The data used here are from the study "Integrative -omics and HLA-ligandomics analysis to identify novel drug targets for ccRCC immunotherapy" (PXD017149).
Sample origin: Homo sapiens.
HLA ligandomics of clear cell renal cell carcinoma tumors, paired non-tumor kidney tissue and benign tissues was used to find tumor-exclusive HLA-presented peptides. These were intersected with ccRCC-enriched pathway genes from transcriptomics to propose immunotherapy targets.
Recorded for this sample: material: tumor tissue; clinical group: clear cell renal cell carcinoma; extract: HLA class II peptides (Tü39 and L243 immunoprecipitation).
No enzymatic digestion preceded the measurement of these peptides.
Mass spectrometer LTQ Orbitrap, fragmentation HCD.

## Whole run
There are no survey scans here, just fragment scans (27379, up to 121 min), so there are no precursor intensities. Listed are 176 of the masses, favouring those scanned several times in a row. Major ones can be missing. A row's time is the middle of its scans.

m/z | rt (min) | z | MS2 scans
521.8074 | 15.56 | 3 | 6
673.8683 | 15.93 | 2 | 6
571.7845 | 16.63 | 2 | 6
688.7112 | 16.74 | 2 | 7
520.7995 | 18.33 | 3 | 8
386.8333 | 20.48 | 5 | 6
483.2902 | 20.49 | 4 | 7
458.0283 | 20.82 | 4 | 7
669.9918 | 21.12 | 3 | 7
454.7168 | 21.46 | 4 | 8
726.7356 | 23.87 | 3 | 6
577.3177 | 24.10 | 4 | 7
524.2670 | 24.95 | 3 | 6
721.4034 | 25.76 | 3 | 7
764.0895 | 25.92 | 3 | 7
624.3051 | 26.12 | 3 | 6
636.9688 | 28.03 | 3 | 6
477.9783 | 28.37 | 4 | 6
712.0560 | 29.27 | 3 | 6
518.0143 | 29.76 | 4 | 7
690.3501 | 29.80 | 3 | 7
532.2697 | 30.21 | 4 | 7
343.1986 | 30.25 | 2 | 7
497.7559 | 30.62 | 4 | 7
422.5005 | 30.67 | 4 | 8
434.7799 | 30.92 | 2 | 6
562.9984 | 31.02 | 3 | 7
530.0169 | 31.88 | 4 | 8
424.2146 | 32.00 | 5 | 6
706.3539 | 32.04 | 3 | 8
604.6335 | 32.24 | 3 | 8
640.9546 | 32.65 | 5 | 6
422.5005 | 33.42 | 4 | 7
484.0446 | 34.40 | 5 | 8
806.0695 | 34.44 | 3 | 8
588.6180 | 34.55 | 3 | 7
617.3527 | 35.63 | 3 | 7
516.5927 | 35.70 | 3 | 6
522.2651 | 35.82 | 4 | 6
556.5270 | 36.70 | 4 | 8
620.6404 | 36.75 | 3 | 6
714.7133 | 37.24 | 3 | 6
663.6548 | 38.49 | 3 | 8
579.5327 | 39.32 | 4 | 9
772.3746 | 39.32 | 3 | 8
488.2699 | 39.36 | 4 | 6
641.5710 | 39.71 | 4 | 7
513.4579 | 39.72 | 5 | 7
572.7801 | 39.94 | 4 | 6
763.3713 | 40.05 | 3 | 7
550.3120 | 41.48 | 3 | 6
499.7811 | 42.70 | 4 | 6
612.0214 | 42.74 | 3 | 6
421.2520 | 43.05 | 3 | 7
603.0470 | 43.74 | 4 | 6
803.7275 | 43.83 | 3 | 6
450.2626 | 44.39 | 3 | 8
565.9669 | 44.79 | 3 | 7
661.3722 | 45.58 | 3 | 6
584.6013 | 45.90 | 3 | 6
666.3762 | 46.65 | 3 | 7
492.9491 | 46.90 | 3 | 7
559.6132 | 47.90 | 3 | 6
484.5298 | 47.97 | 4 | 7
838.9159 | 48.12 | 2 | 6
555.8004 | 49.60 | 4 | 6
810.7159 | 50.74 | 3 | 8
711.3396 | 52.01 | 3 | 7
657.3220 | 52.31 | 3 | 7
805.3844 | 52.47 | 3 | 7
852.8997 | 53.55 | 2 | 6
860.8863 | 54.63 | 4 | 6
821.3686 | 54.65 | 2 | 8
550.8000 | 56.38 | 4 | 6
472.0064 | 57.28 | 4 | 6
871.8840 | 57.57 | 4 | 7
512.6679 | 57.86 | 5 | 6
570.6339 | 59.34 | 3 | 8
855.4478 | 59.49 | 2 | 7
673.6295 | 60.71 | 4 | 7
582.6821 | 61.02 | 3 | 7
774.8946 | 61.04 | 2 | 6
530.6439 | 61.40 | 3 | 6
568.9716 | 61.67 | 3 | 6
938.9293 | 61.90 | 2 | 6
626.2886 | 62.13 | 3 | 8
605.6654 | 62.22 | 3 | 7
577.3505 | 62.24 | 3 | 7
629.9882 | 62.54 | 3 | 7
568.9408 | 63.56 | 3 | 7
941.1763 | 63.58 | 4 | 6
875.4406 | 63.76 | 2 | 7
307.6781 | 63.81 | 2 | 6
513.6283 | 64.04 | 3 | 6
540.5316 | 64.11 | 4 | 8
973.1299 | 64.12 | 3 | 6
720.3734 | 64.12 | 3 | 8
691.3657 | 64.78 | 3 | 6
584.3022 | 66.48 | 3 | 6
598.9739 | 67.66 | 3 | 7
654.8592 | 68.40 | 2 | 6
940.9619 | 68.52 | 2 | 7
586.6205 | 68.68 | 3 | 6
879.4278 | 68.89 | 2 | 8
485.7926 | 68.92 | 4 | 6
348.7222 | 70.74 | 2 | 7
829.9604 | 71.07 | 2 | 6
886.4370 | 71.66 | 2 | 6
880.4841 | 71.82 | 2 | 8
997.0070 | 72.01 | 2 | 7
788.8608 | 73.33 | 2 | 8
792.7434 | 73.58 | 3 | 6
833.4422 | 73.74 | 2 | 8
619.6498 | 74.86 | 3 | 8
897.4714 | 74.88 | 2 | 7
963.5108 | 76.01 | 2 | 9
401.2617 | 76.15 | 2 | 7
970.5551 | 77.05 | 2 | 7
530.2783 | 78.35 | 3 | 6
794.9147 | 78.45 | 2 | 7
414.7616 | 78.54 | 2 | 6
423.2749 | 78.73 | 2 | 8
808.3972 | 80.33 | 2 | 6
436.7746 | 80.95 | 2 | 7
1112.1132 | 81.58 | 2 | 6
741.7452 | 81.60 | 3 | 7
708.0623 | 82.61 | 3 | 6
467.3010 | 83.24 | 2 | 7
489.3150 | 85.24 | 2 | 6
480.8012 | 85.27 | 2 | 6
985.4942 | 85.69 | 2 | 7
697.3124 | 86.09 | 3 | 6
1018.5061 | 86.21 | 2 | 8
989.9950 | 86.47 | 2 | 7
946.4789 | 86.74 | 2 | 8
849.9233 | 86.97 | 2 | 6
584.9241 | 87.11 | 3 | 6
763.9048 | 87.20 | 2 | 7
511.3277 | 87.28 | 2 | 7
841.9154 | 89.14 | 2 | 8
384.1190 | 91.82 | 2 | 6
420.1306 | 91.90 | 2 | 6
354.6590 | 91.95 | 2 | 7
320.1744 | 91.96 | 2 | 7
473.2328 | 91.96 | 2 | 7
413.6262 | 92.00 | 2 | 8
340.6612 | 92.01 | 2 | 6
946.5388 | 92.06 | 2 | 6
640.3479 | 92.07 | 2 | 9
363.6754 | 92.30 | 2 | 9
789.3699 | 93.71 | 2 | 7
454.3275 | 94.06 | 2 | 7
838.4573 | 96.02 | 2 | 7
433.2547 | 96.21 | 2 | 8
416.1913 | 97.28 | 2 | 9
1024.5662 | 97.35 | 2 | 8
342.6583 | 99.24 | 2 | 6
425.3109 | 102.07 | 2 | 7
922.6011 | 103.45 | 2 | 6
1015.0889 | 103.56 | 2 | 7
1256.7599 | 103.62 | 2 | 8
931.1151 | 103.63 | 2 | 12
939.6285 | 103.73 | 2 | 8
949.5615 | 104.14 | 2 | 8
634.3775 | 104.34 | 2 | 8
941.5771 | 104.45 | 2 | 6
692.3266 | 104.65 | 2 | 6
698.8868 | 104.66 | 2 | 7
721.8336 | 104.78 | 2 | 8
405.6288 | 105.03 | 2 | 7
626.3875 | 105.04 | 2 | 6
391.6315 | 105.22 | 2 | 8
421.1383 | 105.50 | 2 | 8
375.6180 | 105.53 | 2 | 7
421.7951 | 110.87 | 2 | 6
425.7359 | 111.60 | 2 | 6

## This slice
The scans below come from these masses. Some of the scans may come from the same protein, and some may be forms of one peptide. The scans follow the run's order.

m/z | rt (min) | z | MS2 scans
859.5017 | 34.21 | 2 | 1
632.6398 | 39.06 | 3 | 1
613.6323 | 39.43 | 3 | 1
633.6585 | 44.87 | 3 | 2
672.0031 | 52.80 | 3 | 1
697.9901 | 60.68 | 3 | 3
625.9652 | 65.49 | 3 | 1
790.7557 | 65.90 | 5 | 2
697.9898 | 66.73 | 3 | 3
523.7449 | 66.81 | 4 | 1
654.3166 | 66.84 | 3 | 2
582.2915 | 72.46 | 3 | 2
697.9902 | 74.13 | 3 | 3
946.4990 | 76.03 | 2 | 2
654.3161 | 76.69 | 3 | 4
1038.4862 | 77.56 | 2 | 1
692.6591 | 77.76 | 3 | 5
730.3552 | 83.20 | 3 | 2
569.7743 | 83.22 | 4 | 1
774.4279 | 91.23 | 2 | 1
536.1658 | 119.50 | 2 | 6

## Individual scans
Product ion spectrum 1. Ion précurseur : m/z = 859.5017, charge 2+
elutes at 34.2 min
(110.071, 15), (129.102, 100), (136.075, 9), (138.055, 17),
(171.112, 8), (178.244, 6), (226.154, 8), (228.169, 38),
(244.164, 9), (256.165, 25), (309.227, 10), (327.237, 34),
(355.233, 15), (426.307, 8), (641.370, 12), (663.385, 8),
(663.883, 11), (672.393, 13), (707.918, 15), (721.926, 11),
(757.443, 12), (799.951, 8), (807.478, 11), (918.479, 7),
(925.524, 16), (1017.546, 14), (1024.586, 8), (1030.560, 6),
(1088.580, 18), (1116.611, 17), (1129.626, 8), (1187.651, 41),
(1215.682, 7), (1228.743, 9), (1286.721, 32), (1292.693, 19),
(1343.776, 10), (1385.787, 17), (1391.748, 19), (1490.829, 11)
Peaks accounted for: 228.169 = b2, 327.237 = b3, 1391.748 = y13, 1292.693 = y12, 672.393 = b12²⁺, 757.443 = b14²⁺, 721.926 = b13²⁺, 1490.829 = y14, 663.883 = b12-NH3²⁺, 1343.776 = b12, 309.227 = b3-H2O, 1228.743 = b11, 136.075 = Y immonium, 1129.626 = y11, 663.385 = b12-H2O²⁺, 426.307 = b4, 1030.560 = y10
Best candidate: VKVVYVARNAKDVAVS
ID confidence: near certain, 99%
From: Sulfotransferase 1A1 (SULT1A1, P50225) (or a close relative)

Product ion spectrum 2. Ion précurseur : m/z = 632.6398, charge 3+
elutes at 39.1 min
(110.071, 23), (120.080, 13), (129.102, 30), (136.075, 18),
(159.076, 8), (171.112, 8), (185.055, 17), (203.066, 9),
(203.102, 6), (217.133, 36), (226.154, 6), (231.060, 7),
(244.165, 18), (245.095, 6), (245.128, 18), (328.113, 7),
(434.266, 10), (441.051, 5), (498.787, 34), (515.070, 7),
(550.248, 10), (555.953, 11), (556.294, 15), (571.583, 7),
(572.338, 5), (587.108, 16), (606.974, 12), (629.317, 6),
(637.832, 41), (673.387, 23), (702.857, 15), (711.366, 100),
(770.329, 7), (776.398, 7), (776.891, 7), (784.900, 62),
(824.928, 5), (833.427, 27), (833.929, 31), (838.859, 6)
Peaks accounted for: 711.366 = y11²⁺, 784.900 = y12²⁺, 637.832 = y10²⁺, 217.133 = internal PF-CO, 498.787 = y8²⁺, 833.929 = y13²⁺ iso1, 833.427 = y13²⁺, 110.071 = H immonium, 136.075 = Y immonium, 245.128 = internal PF, 702.857 = y11-NH3²⁺, 120.080 = F immonium, 555.953 = y13³⁺, 434.266 = y7²⁺, 203.066 = a2, 231.060 = b2, 328.113 = b3, 629.317 = y10-NH3²⁺
Best candidate: DDPFFYDEHTLRKRG
ID confidence: near certain, 99%
From: FXYD domain-containing ion transport regulator 5 (FXYD5, Q96DB9)

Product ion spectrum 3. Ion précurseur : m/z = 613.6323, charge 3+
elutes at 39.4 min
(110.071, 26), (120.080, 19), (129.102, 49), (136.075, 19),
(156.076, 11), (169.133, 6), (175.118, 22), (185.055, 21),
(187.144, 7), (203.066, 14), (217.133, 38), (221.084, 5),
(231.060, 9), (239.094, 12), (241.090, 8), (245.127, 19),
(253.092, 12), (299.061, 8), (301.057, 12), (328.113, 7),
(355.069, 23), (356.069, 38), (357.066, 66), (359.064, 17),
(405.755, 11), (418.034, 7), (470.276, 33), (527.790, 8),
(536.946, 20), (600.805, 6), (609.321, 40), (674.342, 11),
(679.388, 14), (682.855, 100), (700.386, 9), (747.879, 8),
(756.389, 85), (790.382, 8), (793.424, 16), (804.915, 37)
Relative to scan 2, the neutral mass is about 57.02 Da lighter. The peaks in common include scan 2's b2 and b3. Moved by the same mass, divided by the ion's charge: that scan's y7²⁺ to 405.755 (y6²⁺ here), y8²⁺ to 470.276 (y7²⁺ here), y10²⁺ to 609.321 (y9²⁺ here), y11²⁺ to 682.855 (y10²⁺ here), y12²⁺ to 756.389 (y11²⁺ here).
Peaks accounted for: 682.855 = y10²⁺, 756.389 = y11²⁺, 609.321 = y9²⁺, 217.133 = internal PF-CO, 804.915 = y12²⁺, 470.276 = y7²⁺, 110.071 = H immonium, 175.118 = y1, 536.946 = y12³⁺, 136.075 = Y immonium, 245.127 = internal PF, 120.080 = F immonium, 203.066 = a2, 405.755 = y6²⁺, 674.342 = y10-NH3²⁺, 231.060 = b2, 527.790 = y8²⁺, 747.879 = y11-NH3²⁺, 328.113 = b3, 600.805 = y9-NH3²⁺
Best candidate: DDPFFYDEHTLRKR
ID confidence: near certain, 99%
From: FXYD domain-containing ion transport regulator 5 (FXYD5, Q96DB9)

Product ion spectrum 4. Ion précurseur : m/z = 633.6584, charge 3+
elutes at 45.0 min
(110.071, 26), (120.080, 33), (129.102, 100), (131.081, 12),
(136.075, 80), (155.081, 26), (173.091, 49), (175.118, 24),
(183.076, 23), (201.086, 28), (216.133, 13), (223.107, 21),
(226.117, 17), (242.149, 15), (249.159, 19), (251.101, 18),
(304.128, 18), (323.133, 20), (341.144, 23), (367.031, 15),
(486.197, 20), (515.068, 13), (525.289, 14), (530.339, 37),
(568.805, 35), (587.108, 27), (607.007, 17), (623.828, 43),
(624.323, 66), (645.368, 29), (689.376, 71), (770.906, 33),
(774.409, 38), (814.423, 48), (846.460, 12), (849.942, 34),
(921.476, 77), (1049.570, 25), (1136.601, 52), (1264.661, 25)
Peaks accounted for: 136.075 = Y immonium, 921.476 = y7, 689.376 = y11²⁺, 624.323 = y10-NH3²⁺, 1136.601 = y9, 173.091 = a2, 814.423 = y13²⁺, 623.828 = y10-H2O²⁺, 774.409 = y6, 530.339 = y4, 568.805 = y9²⁺, 849.942 = y14²⁺, 770.906 = y12²⁺, 120.080 = F immonium, 645.368 = y5, 201.086 = b2, 1049.570 = y8, 1264.661 = y10, 175.118 = y1, 183.076 = b2-H2O, 341.144 = b4-H2O, 223.107 = internal SY-CO, 251.101 = internal SY, 242.149 = internal IQ, 525.289 = y8²⁺, 216.133 = internal SK
Best candidate: EAASYIQSKFEDLNKR
ID confidence: near certain, 99%
From: Guanine nucleotide-binding protein G(i) subunit alpha-2 (GNAI2, P04899)

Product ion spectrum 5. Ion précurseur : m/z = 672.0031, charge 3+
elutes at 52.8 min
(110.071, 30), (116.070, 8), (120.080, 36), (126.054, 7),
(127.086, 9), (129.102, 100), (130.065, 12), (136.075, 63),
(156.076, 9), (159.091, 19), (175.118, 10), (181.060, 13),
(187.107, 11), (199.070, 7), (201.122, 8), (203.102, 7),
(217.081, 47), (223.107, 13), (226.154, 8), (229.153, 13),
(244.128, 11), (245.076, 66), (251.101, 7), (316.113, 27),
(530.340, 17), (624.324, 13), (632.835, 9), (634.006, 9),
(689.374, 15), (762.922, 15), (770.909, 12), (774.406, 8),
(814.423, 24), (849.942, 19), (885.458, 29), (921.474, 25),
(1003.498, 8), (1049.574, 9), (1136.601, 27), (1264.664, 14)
Relative to scan 4, the neutral mass is about 115.03 Da heavier. Recurring here: scan 4's y7, y8, y9, y10, y11²⁺, y12²⁺, y13²⁺ and y14²⁺. Shifted by that mass: that scan's b2 to 316.113 (b3 here).
Peaks accounted for: 245.076 = b2, 136.075 = Y immonium, 217.081 = a2, 120.080 = F immonium, 885.458 = y15²⁺, 316.113 = b3, 1136.601 = y9, 921.474 = y7, 814.423 = y13²⁺, 849.942 = y14²⁺, 530.340 = y4, 689.374 = y11²⁺, 1264.664 = y10, 624.324 = y10-NH3²⁺, 223.107 = internal SY-CO, 770.909 = y12²⁺, 175.118 = y1, 1049.574 = y8, 632.835 = y10²⁺, 774.406 = y6, 251.101 = internal SY
Best candidate: DEAASYIQSKFEDLNKR
ID confidence: near certain, 99%
From: Guanine nucleotide-binding protein G(i) subunit alpha-2 (GNAI2, P04899)

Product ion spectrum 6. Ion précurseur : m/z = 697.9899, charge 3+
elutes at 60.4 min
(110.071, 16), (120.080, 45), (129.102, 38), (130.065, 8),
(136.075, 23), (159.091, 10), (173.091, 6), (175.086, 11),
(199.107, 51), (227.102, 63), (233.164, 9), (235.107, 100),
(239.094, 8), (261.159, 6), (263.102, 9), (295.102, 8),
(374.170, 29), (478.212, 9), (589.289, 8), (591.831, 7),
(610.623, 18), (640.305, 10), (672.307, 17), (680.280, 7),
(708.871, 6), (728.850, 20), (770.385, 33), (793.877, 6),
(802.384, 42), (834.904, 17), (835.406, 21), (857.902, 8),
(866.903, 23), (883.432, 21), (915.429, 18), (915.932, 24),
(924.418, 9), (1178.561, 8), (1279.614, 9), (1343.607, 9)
Peaks accounted for: 235.107 = a2, 120.080 = F immonium, 802.384 = y13²⁺, 770.385 = y13-CH4SO²⁺, 374.170 = internal FPE, 915.932 = y15²⁺ iso1, 866.903 = y14²⁺, 835.406 = y14-CH4SO²⁺ iso1, 883.432 = y15-CH4SO²⁺, 728.850 = y12²⁺, 915.429 = y15²⁺, 610.623 = y15³⁺, 834.904 = y14-CH4SO²⁺, 672.307 = y11²⁺, 640.305 = y11-CH4SO²⁺, 1343.607 = y11, 478.212 = y4, 263.102 = b2, 1279.614 = y11-CH4SO, 1178.561 = y10-CH4SO, 857.902 = y14-H2O²⁺, 793.877 = y13-NH3²⁺
Best candidate: DFPEFLTMM(ox)ARKMKDTD
ID confidence: toss-up, 40%
Runners-up: DFPEFLTM(ox)MARKMKDTD (long shot, 35%); DFPEFLTMMARKM(ox)KDTD (long shot, 15%)
From: Calmodulin-1 (CALM1, P0DP23)

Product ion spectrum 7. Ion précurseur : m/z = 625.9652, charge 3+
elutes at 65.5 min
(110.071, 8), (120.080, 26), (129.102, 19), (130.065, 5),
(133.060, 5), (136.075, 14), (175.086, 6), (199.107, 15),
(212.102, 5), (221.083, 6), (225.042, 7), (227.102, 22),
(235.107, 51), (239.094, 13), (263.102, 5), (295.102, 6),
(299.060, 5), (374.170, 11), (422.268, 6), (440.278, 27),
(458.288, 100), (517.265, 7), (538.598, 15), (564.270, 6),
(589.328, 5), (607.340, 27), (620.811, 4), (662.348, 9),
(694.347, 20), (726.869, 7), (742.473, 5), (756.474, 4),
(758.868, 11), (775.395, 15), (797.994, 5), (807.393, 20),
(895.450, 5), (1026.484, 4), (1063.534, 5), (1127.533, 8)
Peaks accounted for: 235.107 = a2, 120.080 = F immonium, 694.347 = y11²⁺, 807.393 = y13²⁺, 538.598 = y13³⁺, 775.395 = y13-CH4SO²⁺, 374.170 = internal FPE, 758.868 = y12²⁺, 662.348 = y11-CH4SO²⁺, 1127.533 = y9, 726.869 = y12-CH4SO²⁺, 564.270 = y9²⁺, 1063.534 = y9-CH4SO, 895.450 = y7, 263.102 = b2, 620.811 = y10²⁺, 1026.484 = y8
Best candidate: DFPEFLTMMARKM(ox)KD
ID confidence: toss-up, 55%
Runners-up: DFPEFLTMM(ox)ARKMKD (toss-up, 40%)
From: Calmodulin-1 (CALM1, P0DP23)

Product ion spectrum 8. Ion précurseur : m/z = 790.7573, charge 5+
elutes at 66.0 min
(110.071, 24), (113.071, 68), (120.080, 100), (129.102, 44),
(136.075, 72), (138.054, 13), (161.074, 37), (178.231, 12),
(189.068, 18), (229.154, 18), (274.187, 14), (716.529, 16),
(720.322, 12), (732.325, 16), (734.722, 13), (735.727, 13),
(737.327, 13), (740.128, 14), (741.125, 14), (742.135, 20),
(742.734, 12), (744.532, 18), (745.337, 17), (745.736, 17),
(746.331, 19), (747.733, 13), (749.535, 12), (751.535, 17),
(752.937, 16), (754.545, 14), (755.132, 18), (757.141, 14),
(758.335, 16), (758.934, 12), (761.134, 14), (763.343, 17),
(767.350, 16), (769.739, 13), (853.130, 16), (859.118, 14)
Peaks accounted for: none made
Best candidate: no reliable match

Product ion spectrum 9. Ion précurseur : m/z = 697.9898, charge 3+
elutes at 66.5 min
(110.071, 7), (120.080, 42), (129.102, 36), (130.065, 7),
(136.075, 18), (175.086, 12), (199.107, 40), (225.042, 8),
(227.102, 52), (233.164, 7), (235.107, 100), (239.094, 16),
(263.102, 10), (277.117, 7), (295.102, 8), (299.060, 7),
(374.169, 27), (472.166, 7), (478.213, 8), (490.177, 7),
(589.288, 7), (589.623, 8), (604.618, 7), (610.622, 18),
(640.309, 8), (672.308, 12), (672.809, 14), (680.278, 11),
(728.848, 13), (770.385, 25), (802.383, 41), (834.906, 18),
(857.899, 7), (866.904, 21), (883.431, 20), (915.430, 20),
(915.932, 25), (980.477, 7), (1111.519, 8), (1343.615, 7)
Peaks accounted for: 235.107 = a2, 227.102 = internal PE, 120.080 = F immonium, 802.383 = y13²⁺, 199.107 = internal PE-CO, 374.169 = internal FPE, 915.932 = y15²⁺ iso1, 770.385 = y13-CH4SO²⁺, 866.904 = y14²⁺, 915.430 = y15²⁺, 883.431 = y15-CH4SO²⁺, 834.906 = y14-CH4SO²⁺, 610.622 = y15³⁺, 672.809 = y11²⁺ iso1, 728.848 = y12²⁺, 672.308 = y11²⁺, 263.102 = b2, 478.213 = y4, 640.309 = y11-CH4SO²⁺, 1111.519 = y9, 980.477 = y8, 1343.615 = y11, 857.899 = y14-H2O²⁺, 277.117 = internal EF
Best candidate: DFPEFLTMMARKM(ox)KDTD
ID confidence: very likely, 85%
Runners-up: DFPEFLTMM(ox)ARKMKDTD (long shot, 15%)
From: Calmodulin-1 (CALM1, P0DP23)

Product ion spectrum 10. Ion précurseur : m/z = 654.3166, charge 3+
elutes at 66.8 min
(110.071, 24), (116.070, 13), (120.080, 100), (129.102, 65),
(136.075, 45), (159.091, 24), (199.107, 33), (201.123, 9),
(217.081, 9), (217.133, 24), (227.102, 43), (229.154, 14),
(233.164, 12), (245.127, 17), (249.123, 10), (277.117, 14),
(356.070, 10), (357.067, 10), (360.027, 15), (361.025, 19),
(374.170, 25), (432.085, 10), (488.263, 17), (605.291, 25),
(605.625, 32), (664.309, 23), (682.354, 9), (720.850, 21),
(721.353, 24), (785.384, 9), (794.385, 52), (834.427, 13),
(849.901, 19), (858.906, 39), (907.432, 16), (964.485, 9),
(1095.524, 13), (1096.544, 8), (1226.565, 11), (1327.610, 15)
Peaks accounted for: 120.080 = F immonium, 794.385 = y13²⁺, 227.102 = internal PE, 858.906 = y14²⁺, 199.107 = internal PE-CO, 605.625 = y15³⁺ iso1, 374.170 = b3, 605.291 = y15³⁺, 217.133 = a2, 721.353 = y12²⁺ iso1, 664.309 = y11²⁺, 720.850 = y12²⁺, 849.901 = y14-H2O²⁺, 245.127 = b2, 907.432 = y15²⁺, 1327.610 = y11, 277.117 = internal EF, 1095.524 = y9, 1226.565 = y10, 249.123 = internal EF-CO, 785.384 = y13-H2O²⁺, 217.081 = y2-H2O, 964.485 = y8
Best candidate: FPEFLTMMARKMKDTD
ID confidence: near certain, 99%
From: Calmodulin-1 (CALM1, P0DP23)

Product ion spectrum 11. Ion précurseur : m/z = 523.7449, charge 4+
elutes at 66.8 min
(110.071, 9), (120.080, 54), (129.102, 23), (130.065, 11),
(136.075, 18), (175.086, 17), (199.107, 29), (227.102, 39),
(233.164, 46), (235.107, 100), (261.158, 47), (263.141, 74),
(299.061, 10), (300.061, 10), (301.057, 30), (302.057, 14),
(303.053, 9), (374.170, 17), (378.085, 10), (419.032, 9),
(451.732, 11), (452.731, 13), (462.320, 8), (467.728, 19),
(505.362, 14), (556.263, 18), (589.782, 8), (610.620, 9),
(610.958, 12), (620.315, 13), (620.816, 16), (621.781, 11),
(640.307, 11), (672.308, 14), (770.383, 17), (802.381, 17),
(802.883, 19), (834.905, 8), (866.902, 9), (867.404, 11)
Peaks accounted for: 235.107 = a2, 120.080 = F immonium, 802.883 = y13²⁺ iso1, 556.263 = y9²⁺, 802.381 = y13²⁺, 374.170 = internal FPE, 770.383 = y13-CH4SO²⁺, 672.308 = y11²⁺, 610.958 = y15³⁺ iso1, 640.307 = y11-CH4SO²⁺, 621.781 = y10²⁺, 867.404 = y14²⁺ iso1, 866.902 = y14²⁺, 610.620 = y15³⁺, 834.905 = y14-CH4SO²⁺, 589.782 = y10-CH4SO²⁺
Best candidate: DFPEFLTMM(ox)ARKMKDTD
ID confidence: toss-up, 45%
Runners-up: DFPEFLTMMARKM(ox)KDTD (toss-up, 40%)
From: Calmodulin-1 (CALM1, P0DP23)

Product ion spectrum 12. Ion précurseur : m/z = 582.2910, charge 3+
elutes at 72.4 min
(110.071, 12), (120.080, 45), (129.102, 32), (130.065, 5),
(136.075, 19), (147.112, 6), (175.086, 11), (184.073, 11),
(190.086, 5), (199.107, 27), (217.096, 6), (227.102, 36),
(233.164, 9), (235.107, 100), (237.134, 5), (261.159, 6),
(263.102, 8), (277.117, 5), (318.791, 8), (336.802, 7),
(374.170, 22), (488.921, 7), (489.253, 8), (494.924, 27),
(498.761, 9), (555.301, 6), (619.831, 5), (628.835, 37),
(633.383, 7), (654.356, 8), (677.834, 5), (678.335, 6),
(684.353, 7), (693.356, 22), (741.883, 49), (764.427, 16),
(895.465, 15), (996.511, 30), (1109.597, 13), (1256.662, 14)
Relative to scan 9, this peptide measures about 347.10 Da lighter. Recurring here: scan 9's b2. Shifted by that mass, divided by the ion's charge: that scan's y8 to 633.383 (y5 here), y9 to 764.427 (y6 here), y11 to 996.511 (y8 here), y11²⁺ to 498.761 (y8²⁺ here), y12²⁺ to 555.301 (y9²⁺ here).
Peaks accounted for: 235.107 = a2, 741.883 = y12²⁺, 120.080 = F immonium, 628.835 = y10²⁺, 227.102 = internal PE, 129.102 = y1-H2O, 996.511 = y8, 199.107 = internal PE-CO, 494.924 = y12³⁺, 693.356 = y11²⁺, 374.170 = internal FPE, 764.427 = y6, 895.465 = y7, 1256.662 = y10, 1109.597 = y9, 498.761 = y8²⁺, 233.164 = internal FL-CO, 263.102 = b2, 633.383 = y5, 684.353 = y11-H2O²⁺, 555.301 = y9²⁺, 261.159 = internal FL, 147.112 = y1, 277.117 = internal EF, 619.831 = y10-H2O²⁺
Best candidate: DFPEFLTMMARKMK
ID confidence: near certain, 99%
From: Calmodulin-1 (CALM1, P0DP23)

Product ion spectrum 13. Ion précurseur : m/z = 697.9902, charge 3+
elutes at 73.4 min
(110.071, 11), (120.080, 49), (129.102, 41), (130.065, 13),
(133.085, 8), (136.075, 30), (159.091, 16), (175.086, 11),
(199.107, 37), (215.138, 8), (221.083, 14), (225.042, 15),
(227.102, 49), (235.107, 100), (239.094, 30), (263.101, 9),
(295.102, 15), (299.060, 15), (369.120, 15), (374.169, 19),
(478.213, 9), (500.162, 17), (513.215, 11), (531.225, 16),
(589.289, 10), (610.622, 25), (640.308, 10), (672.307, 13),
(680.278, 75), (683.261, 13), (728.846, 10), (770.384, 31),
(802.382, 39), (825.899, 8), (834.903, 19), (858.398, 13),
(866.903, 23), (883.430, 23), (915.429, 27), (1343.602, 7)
Peaks accounted for: 235.107 = a2, 120.080 = F immonium, 802.382 = y13²⁺, 770.384 = y13-CH4SO²⁺, 915.429 = y15²⁺, 610.622 = y15³⁺, 883.430 = y15-CH4SO²⁺, 866.903 = y14²⁺, 374.169 = internal FPE, 834.903 = y14-CH4SO²⁺, 672.307 = y11²⁺, 858.398 = y14-NH3²⁺, 640.308 = y11-CH4SO²⁺, 728.846 = y12²⁺, 478.213 = y4, 263.101 = b2, 1343.602 = y11
Best candidate: DFPEFLTMM(ox)ARKMKDTD
ID confidence: toss-up, 40%
Runners-up: DFPEFLTM(ox)MARKMKDTD (long shot, 35%); DFPEFLTMMARKM(ox)KDTD (long shot, 15%)
From: Calmodulin-1 (CALM1, P0DP23)

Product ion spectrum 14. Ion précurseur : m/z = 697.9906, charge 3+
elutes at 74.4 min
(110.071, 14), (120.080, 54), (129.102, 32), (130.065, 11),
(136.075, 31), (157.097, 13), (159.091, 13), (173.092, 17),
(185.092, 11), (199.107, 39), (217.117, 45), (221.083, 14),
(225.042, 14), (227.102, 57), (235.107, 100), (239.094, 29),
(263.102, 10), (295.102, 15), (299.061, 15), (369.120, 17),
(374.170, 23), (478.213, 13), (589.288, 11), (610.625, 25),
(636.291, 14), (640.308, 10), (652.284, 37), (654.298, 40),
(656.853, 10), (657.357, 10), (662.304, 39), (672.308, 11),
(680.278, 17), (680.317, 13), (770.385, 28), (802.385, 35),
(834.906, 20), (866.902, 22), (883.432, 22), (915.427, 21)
Peaks accounted for: 235.107 = a2, 120.080 = F immonium, 802.385 = y13²⁺, 770.385 = y13-CH4SO²⁺, 610.625 = y15³⁺, 374.170 = internal FPE, 883.432 = y15-CH4SO²⁺, 866.902 = y14²⁺, 915.427 = y15²⁺, 834.906 = y14-CH4SO²⁺, 478.213 = y4, 672.308 = y11²⁺, 263.102 = b2, 640.308 = y11-CH4SO²⁺
Best candidate: DFPEFLTM(ox)MARKMKDTD
ID confidence: toss-up, 45%
Runners-up: DFPEFLTMM(ox)ARKMKDTD (long shot, 30%); DFPEFLTMMARKM(ox)KDTD (long shot, 10%)
From: Calmodulin-1 (CALM1, P0DP23)

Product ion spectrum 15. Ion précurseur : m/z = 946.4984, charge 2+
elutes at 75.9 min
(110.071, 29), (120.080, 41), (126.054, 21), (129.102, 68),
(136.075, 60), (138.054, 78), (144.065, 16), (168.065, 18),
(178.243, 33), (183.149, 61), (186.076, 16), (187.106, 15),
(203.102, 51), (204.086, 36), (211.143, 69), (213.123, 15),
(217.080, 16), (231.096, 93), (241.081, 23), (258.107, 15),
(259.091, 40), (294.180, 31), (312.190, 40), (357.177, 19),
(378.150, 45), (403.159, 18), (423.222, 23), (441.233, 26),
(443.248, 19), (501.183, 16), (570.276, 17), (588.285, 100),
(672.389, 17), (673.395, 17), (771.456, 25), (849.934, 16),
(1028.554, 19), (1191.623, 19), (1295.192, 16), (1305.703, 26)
Peaks accounted for: 588.285 = y5, 136.075 = Y immonium, 378.150 = y3, 312.190 = internal PLT, 259.091 = y2-H2O, 294.180 = internal PLT-H2O, 441.233 = internal PLTE, 771.456 = b7, 357.177 = internal VEQ, 1191.623 = b10, 1028.554 = b9, 443.248 = internal SELL, 570.276 = y5-H2O, 672.389 = b6, 213.123 = b2-NH3
Best candidate: TKSELLVEQYLPLTEE
ID confidence: very likely, 90%
From: Perilipin-2 (PLIN2, Q99541)

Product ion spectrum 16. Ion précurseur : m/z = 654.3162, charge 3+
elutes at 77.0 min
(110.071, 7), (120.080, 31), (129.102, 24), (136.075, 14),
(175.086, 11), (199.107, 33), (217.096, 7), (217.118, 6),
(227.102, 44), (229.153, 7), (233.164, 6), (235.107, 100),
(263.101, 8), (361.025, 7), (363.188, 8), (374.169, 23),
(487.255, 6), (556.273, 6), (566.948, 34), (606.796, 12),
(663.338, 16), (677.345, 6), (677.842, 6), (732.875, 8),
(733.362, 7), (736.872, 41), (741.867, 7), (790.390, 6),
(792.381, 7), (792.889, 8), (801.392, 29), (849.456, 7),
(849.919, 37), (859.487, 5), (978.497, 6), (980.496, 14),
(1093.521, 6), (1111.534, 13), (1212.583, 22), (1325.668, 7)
Compared with scan 12, the neutral mass is about 216.08 Da heavier. The peaks in common include scan 12's b2. Moved by the same mass: that scan's y1 to 363.188 (y3 here), y5 to 849.456 (y7 here), y6 to 980.496 (y8 here), y7 to 1111.534 (y9 here), y8 to 1212.583 (y10 here).
Peaks accounted for: 235.107 = a2, 227.102 = internal PE, 736.872 = y12²⁺, 849.919 = y14²⁺, 566.948 = y14³⁺, 199.107 = internal PE-CO, 120.080 = F immonium, 801.392 = y13²⁺, 374.169 = internal FPE, 1212.583 = y10, 663.338 = y11²⁺, 980.496 = y8, 1111.534 = y9, 606.796 = y10²⁺, 263.101 = b2, 363.188 = y3, 792.889 = y13-H2O²⁺ iso1, 849.456 = y7, 792.381 = y13-H2O²⁺, 1325.668 = y11, 556.273 = y9²⁺, 1093.521 = y9-H2O, 487.255 = internal PEFL
Best candidate: DFPEFLTMMARKMKDT
ID confidence: near certain, 99%
From: Calmodulin-1 (CALM1, P0DP23)

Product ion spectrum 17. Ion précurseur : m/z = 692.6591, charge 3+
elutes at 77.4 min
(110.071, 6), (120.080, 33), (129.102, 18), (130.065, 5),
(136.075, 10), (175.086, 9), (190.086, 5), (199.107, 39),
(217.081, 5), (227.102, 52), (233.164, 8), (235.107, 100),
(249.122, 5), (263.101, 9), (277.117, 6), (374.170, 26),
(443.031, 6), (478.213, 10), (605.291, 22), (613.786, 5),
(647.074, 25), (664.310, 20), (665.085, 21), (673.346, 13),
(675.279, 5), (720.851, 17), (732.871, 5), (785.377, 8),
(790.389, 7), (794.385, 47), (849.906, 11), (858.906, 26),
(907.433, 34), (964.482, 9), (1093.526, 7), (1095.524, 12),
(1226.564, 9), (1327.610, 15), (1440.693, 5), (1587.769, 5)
Against scan 9, this peptide measures about 15.99 Da lighter. The peaks in common include scan 9's b2 and y4. Shifted by that mass, divided by the ion's charge: that scan's y8 to 964.482, y9 to 1095.524, y11 to 1327.610, y11²⁺ to 664.310, y12²⁺ to 720.851.
Peaks accounted for: 235.107 = a2, 227.102 = internal PE, 794.385 = y13²⁺, 199.107 = internal PE-CO, 907.433 = y15²⁺, 120.080 = F immonium, 858.906 = y14²⁺, 374.170 = internal FPE, 605.291 = y15³⁺, 664.310 = y11²⁺, 720.851 = y12²⁺, 1327.610 = y11, 1095.524 = y9, 849.906 = y14-H2O²⁺, 478.213 = y4, 1226.564 = y10, 964.482 = y8, 263.101 = b2, 785.377 = y13-H2O²⁺, 277.117 = internal EF, 1440.693 = y12, 613.786 = y10²⁺, 249.122 = internal EF-CO, 1587.769 = y13, 217.081 = y2-H2O
Best candidate: DFPEFLTMMARKMKDTD
ID confidence: near certain, 99%
From: Calmodulin-1 (CALM1, P0DP23)

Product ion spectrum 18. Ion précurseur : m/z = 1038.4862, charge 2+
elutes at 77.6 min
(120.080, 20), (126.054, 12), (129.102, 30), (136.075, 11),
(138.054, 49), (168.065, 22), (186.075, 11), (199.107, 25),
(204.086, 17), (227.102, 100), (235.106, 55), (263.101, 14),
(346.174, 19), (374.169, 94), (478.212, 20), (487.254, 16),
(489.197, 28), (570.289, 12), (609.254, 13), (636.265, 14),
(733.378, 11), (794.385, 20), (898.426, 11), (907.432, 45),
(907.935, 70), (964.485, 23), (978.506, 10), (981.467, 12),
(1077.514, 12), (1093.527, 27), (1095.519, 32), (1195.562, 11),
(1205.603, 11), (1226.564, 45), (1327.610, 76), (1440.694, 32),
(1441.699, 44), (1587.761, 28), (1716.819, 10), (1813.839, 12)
Same neutral mass as scan 17, in a different charge state and at about the same time. The peaks in common include that scan's y8, y9, y10, y11, y12, y13, y13²⁺ and y15²⁺.
Peaks accounted for: 227.102 = internal PE, 374.169 = internal FPE, 1327.610 = y11, 907.935 = y15²⁺ iso1, 235.106 = a2, 907.432 = y15²⁺, 1226.564 = y10, 1441.699 = y12 iso1, 1095.519 = y9, 1440.694 = y12, 489.197 = b4, 1587.761 = y13, 199.107 = internal PE-CO, 964.485 = y8, 120.080 = F immonium, 478.212 = y4, 794.385 = y13²⁺, 487.254 = internal PEFL, 263.101 = b2, 636.265 = b5, 609.254 = y5, 1077.514 = y9-H2O, 898.426 = y15-H2O²⁺, 1716.819 = y14
Best candidate: DFPEFLTMMARKMKDTD
ID confidence: near certain, 99%
From: Calmodulin-1 (CALM1, P0DP23)

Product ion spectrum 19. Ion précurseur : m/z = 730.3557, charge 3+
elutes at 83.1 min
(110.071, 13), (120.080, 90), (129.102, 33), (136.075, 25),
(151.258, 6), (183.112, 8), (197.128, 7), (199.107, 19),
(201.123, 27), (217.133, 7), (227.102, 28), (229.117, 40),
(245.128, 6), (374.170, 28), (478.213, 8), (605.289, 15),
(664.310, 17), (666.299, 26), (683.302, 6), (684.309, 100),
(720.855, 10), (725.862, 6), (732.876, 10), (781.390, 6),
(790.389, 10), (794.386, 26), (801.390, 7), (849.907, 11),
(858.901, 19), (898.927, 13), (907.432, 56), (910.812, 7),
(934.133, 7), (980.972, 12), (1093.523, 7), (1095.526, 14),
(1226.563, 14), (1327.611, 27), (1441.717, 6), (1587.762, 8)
Relative to scan 18, the neutral mass is about 113.09 Da heavier. Shared peaks include scan 18's y4, y9, y10, y11, y13, y13²⁺ and y15²⁺.
Peaks accounted for: 120.080 = F immonium, 907.432 = y15²⁺, 229.117 = b2, 227.102 = internal PE, 374.170 = internal FPE, 1327.611 = y11, 201.123 = a2, 794.386 = y13²⁺, 858.901 = y14²⁺, 199.107 = internal PE-CO, 664.310 = y11²⁺, 605.289 = y15³⁺, 1095.526 = y9, 1226.563 = y10, 898.927 = y15-NH3²⁺, 980.972 = y16²⁺, 849.907 = y14-H2O²⁺, 720.855 = y12²⁺, 478.213 = y4, 1587.762 = y13, 217.133 = internal FP-CO, 245.128 = internal FP
Best candidate: IDFPEFLTMMARKMKDTD
ID confidence: near certain, 99%
From: Calmodulin-1 (CALM1, P0DP23)

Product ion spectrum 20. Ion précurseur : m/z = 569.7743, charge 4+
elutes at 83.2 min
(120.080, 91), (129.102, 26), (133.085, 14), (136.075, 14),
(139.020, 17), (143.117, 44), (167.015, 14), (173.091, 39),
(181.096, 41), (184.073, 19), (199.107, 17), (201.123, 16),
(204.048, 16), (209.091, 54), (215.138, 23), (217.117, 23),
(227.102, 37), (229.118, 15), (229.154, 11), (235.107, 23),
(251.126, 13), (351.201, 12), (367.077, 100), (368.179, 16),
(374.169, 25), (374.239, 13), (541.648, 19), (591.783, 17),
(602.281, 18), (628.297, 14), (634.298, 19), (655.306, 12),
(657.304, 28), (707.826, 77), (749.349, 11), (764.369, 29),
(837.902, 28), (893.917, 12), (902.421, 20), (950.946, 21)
Against scan 19, this peptide measures about 87.02 Da heavier. Recurring here: that scan's b2. Moved by the same mass, divided by the ion's charge: that scan's y11²⁺ to 707.826 (y12²⁺ here), y12²⁺ to 764.369 (y13²⁺ here), y13²⁺ to 837.902 (y14²⁺ here), y14²⁺ to 902.421 (y15²⁺ here), y15²⁺ to 950.946 (y16²⁺ here).
Peaks accounted for: 120.080 = F immonium, 707.826 = y12²⁺, 764.369 = y13²⁺, 837.902 = y14²⁺, 657.304 = y11²⁺, 374.169 = internal FPE, 950.946 = y16²⁺, 902.421 = y15²⁺, 634.298 = y16³⁺, 602.281 = b5, 591.783 = y10²⁺, 201.123 = a2, 229.118 = b2, 893.917 = y15-NH3²⁺, 749.349 = b6
Best candidate: IDFPEFLTMMARKMKDTDS
ID confidence: very likely, 90%
From: Calmodulin-1 (CALM1, P0DP23)

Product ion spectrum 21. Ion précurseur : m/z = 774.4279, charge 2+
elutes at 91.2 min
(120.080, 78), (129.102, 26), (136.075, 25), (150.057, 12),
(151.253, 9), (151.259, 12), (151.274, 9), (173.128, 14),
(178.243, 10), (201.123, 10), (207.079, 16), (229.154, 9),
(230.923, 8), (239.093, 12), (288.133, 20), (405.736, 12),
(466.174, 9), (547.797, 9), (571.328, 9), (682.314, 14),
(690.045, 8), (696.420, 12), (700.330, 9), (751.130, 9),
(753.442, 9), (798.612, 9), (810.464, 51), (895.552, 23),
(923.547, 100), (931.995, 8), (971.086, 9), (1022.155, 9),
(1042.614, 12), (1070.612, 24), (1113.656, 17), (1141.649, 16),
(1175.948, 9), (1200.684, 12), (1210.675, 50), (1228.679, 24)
Peaks accounted for: 923.547 = b9, 120.080 = F immonium, 810.464 = b8, 1210.675 = b12-H2O, 1228.679 = b12, 1070.612 = b10, 895.552 = a9, 1113.656 = a11, 1141.649 = b11, 207.079 = y2, 173.128 = internal SL-CO, 150.057 = y1, 1042.614 = a10, 405.736 = b8²⁺, 696.420 = b6, 1200.684 = a12, 201.123 = internal SL, 753.442 = b7, 571.328 = b11²⁺
Best candidate: RPVMLVGGLFASLGM
ID confidence: near certain, 99%
From: Monocarboxylate transporter 4 (SLC16A3, O15427)

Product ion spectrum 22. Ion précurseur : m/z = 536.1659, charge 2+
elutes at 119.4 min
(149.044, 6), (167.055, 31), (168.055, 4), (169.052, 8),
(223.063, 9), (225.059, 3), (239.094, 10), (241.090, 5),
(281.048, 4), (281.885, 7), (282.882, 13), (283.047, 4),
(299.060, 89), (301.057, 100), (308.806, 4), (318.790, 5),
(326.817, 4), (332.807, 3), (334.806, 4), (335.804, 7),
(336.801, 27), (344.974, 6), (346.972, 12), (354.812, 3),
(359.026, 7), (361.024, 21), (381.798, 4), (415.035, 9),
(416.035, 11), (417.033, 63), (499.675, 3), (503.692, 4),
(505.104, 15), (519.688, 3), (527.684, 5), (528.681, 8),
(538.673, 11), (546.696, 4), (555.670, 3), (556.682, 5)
Peaks accounted for: none made
Best candidate: none found

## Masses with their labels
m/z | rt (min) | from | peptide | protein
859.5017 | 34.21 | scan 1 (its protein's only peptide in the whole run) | VKVVYVARNAKDVAVS | SULT1A1 (or a close relative) (rests on one peptide)
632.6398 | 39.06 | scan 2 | DDPFFYDEHTLRKRG | FXYD5
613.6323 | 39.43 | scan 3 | DDPFFYDEHTLRKR | FXYD5
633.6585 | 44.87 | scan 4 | EAASYIQSKFEDLNKR | GNAI2
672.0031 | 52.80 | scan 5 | DEAASYIQSKFEDLNKR | GNAI2
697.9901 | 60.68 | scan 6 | DFPEFLTMM(ox)ARKMKDTD (site uncertain) | CALM1
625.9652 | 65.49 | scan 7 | DFPEFLTMMARKM(ox)KD (site uncertain) | CALM1
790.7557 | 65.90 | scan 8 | not assigned | -
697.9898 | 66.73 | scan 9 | DFPEFLTMMARKM(ox)KDTD (site uncertain) | CALM1
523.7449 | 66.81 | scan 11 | DFPEFLTMM(ox)ARKMKDTD (site uncertain) | CALM1
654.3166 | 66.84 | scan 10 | FPEFLTMMARKMKDTD | CALM1
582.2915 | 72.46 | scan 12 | DFPEFLTMMARKMK | CALM1
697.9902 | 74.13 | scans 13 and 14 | DFPEFLTM(ox)MARKMKDTD (site uncertain) | CALM1
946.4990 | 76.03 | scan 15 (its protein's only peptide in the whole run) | TKSELLVEQYLPLTEE | PLIN2 (rests on one peptide)
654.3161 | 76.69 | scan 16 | DFPEFLTMMARKMKDT | CALM1
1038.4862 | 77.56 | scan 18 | DFPEFLTMMARKMKDTD | CALM1
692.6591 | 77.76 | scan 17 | DFPEFLTMMARKMKDTD | CALM1
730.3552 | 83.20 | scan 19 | IDFPEFLTMMARKMKDTD | CALM1
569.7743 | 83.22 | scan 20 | IDFPEFLTMMARKMKDTDS | CALM1
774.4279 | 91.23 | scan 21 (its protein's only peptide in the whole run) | RPVMLVGGLFASLGM | SLC16A3 (rests on one peptide)
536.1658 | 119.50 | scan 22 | not assigned | -

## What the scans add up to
- Scans 2 and 3: 2 peptides of FXYD domain-containing ion transport regulator 5 (FXYD5, Q96DB9). These scans cover residues 132-146 of its 178 residues.
- Scans 4 and 5: 2 peptides of Guanine nucleotide-binding protein G(i) subunit alpha-2 (GNAI2, P04899). These scans cover residues 298-314 of its 355 residues.
- Scans 6, 7, 9, 10, 11, 12, 13, 14, 16, 17, 18, 19 and 20: 7 peptides of Calmodulin-1 (CALM1, P0DP23). These scans cover residues 64-82 of its 149 residues.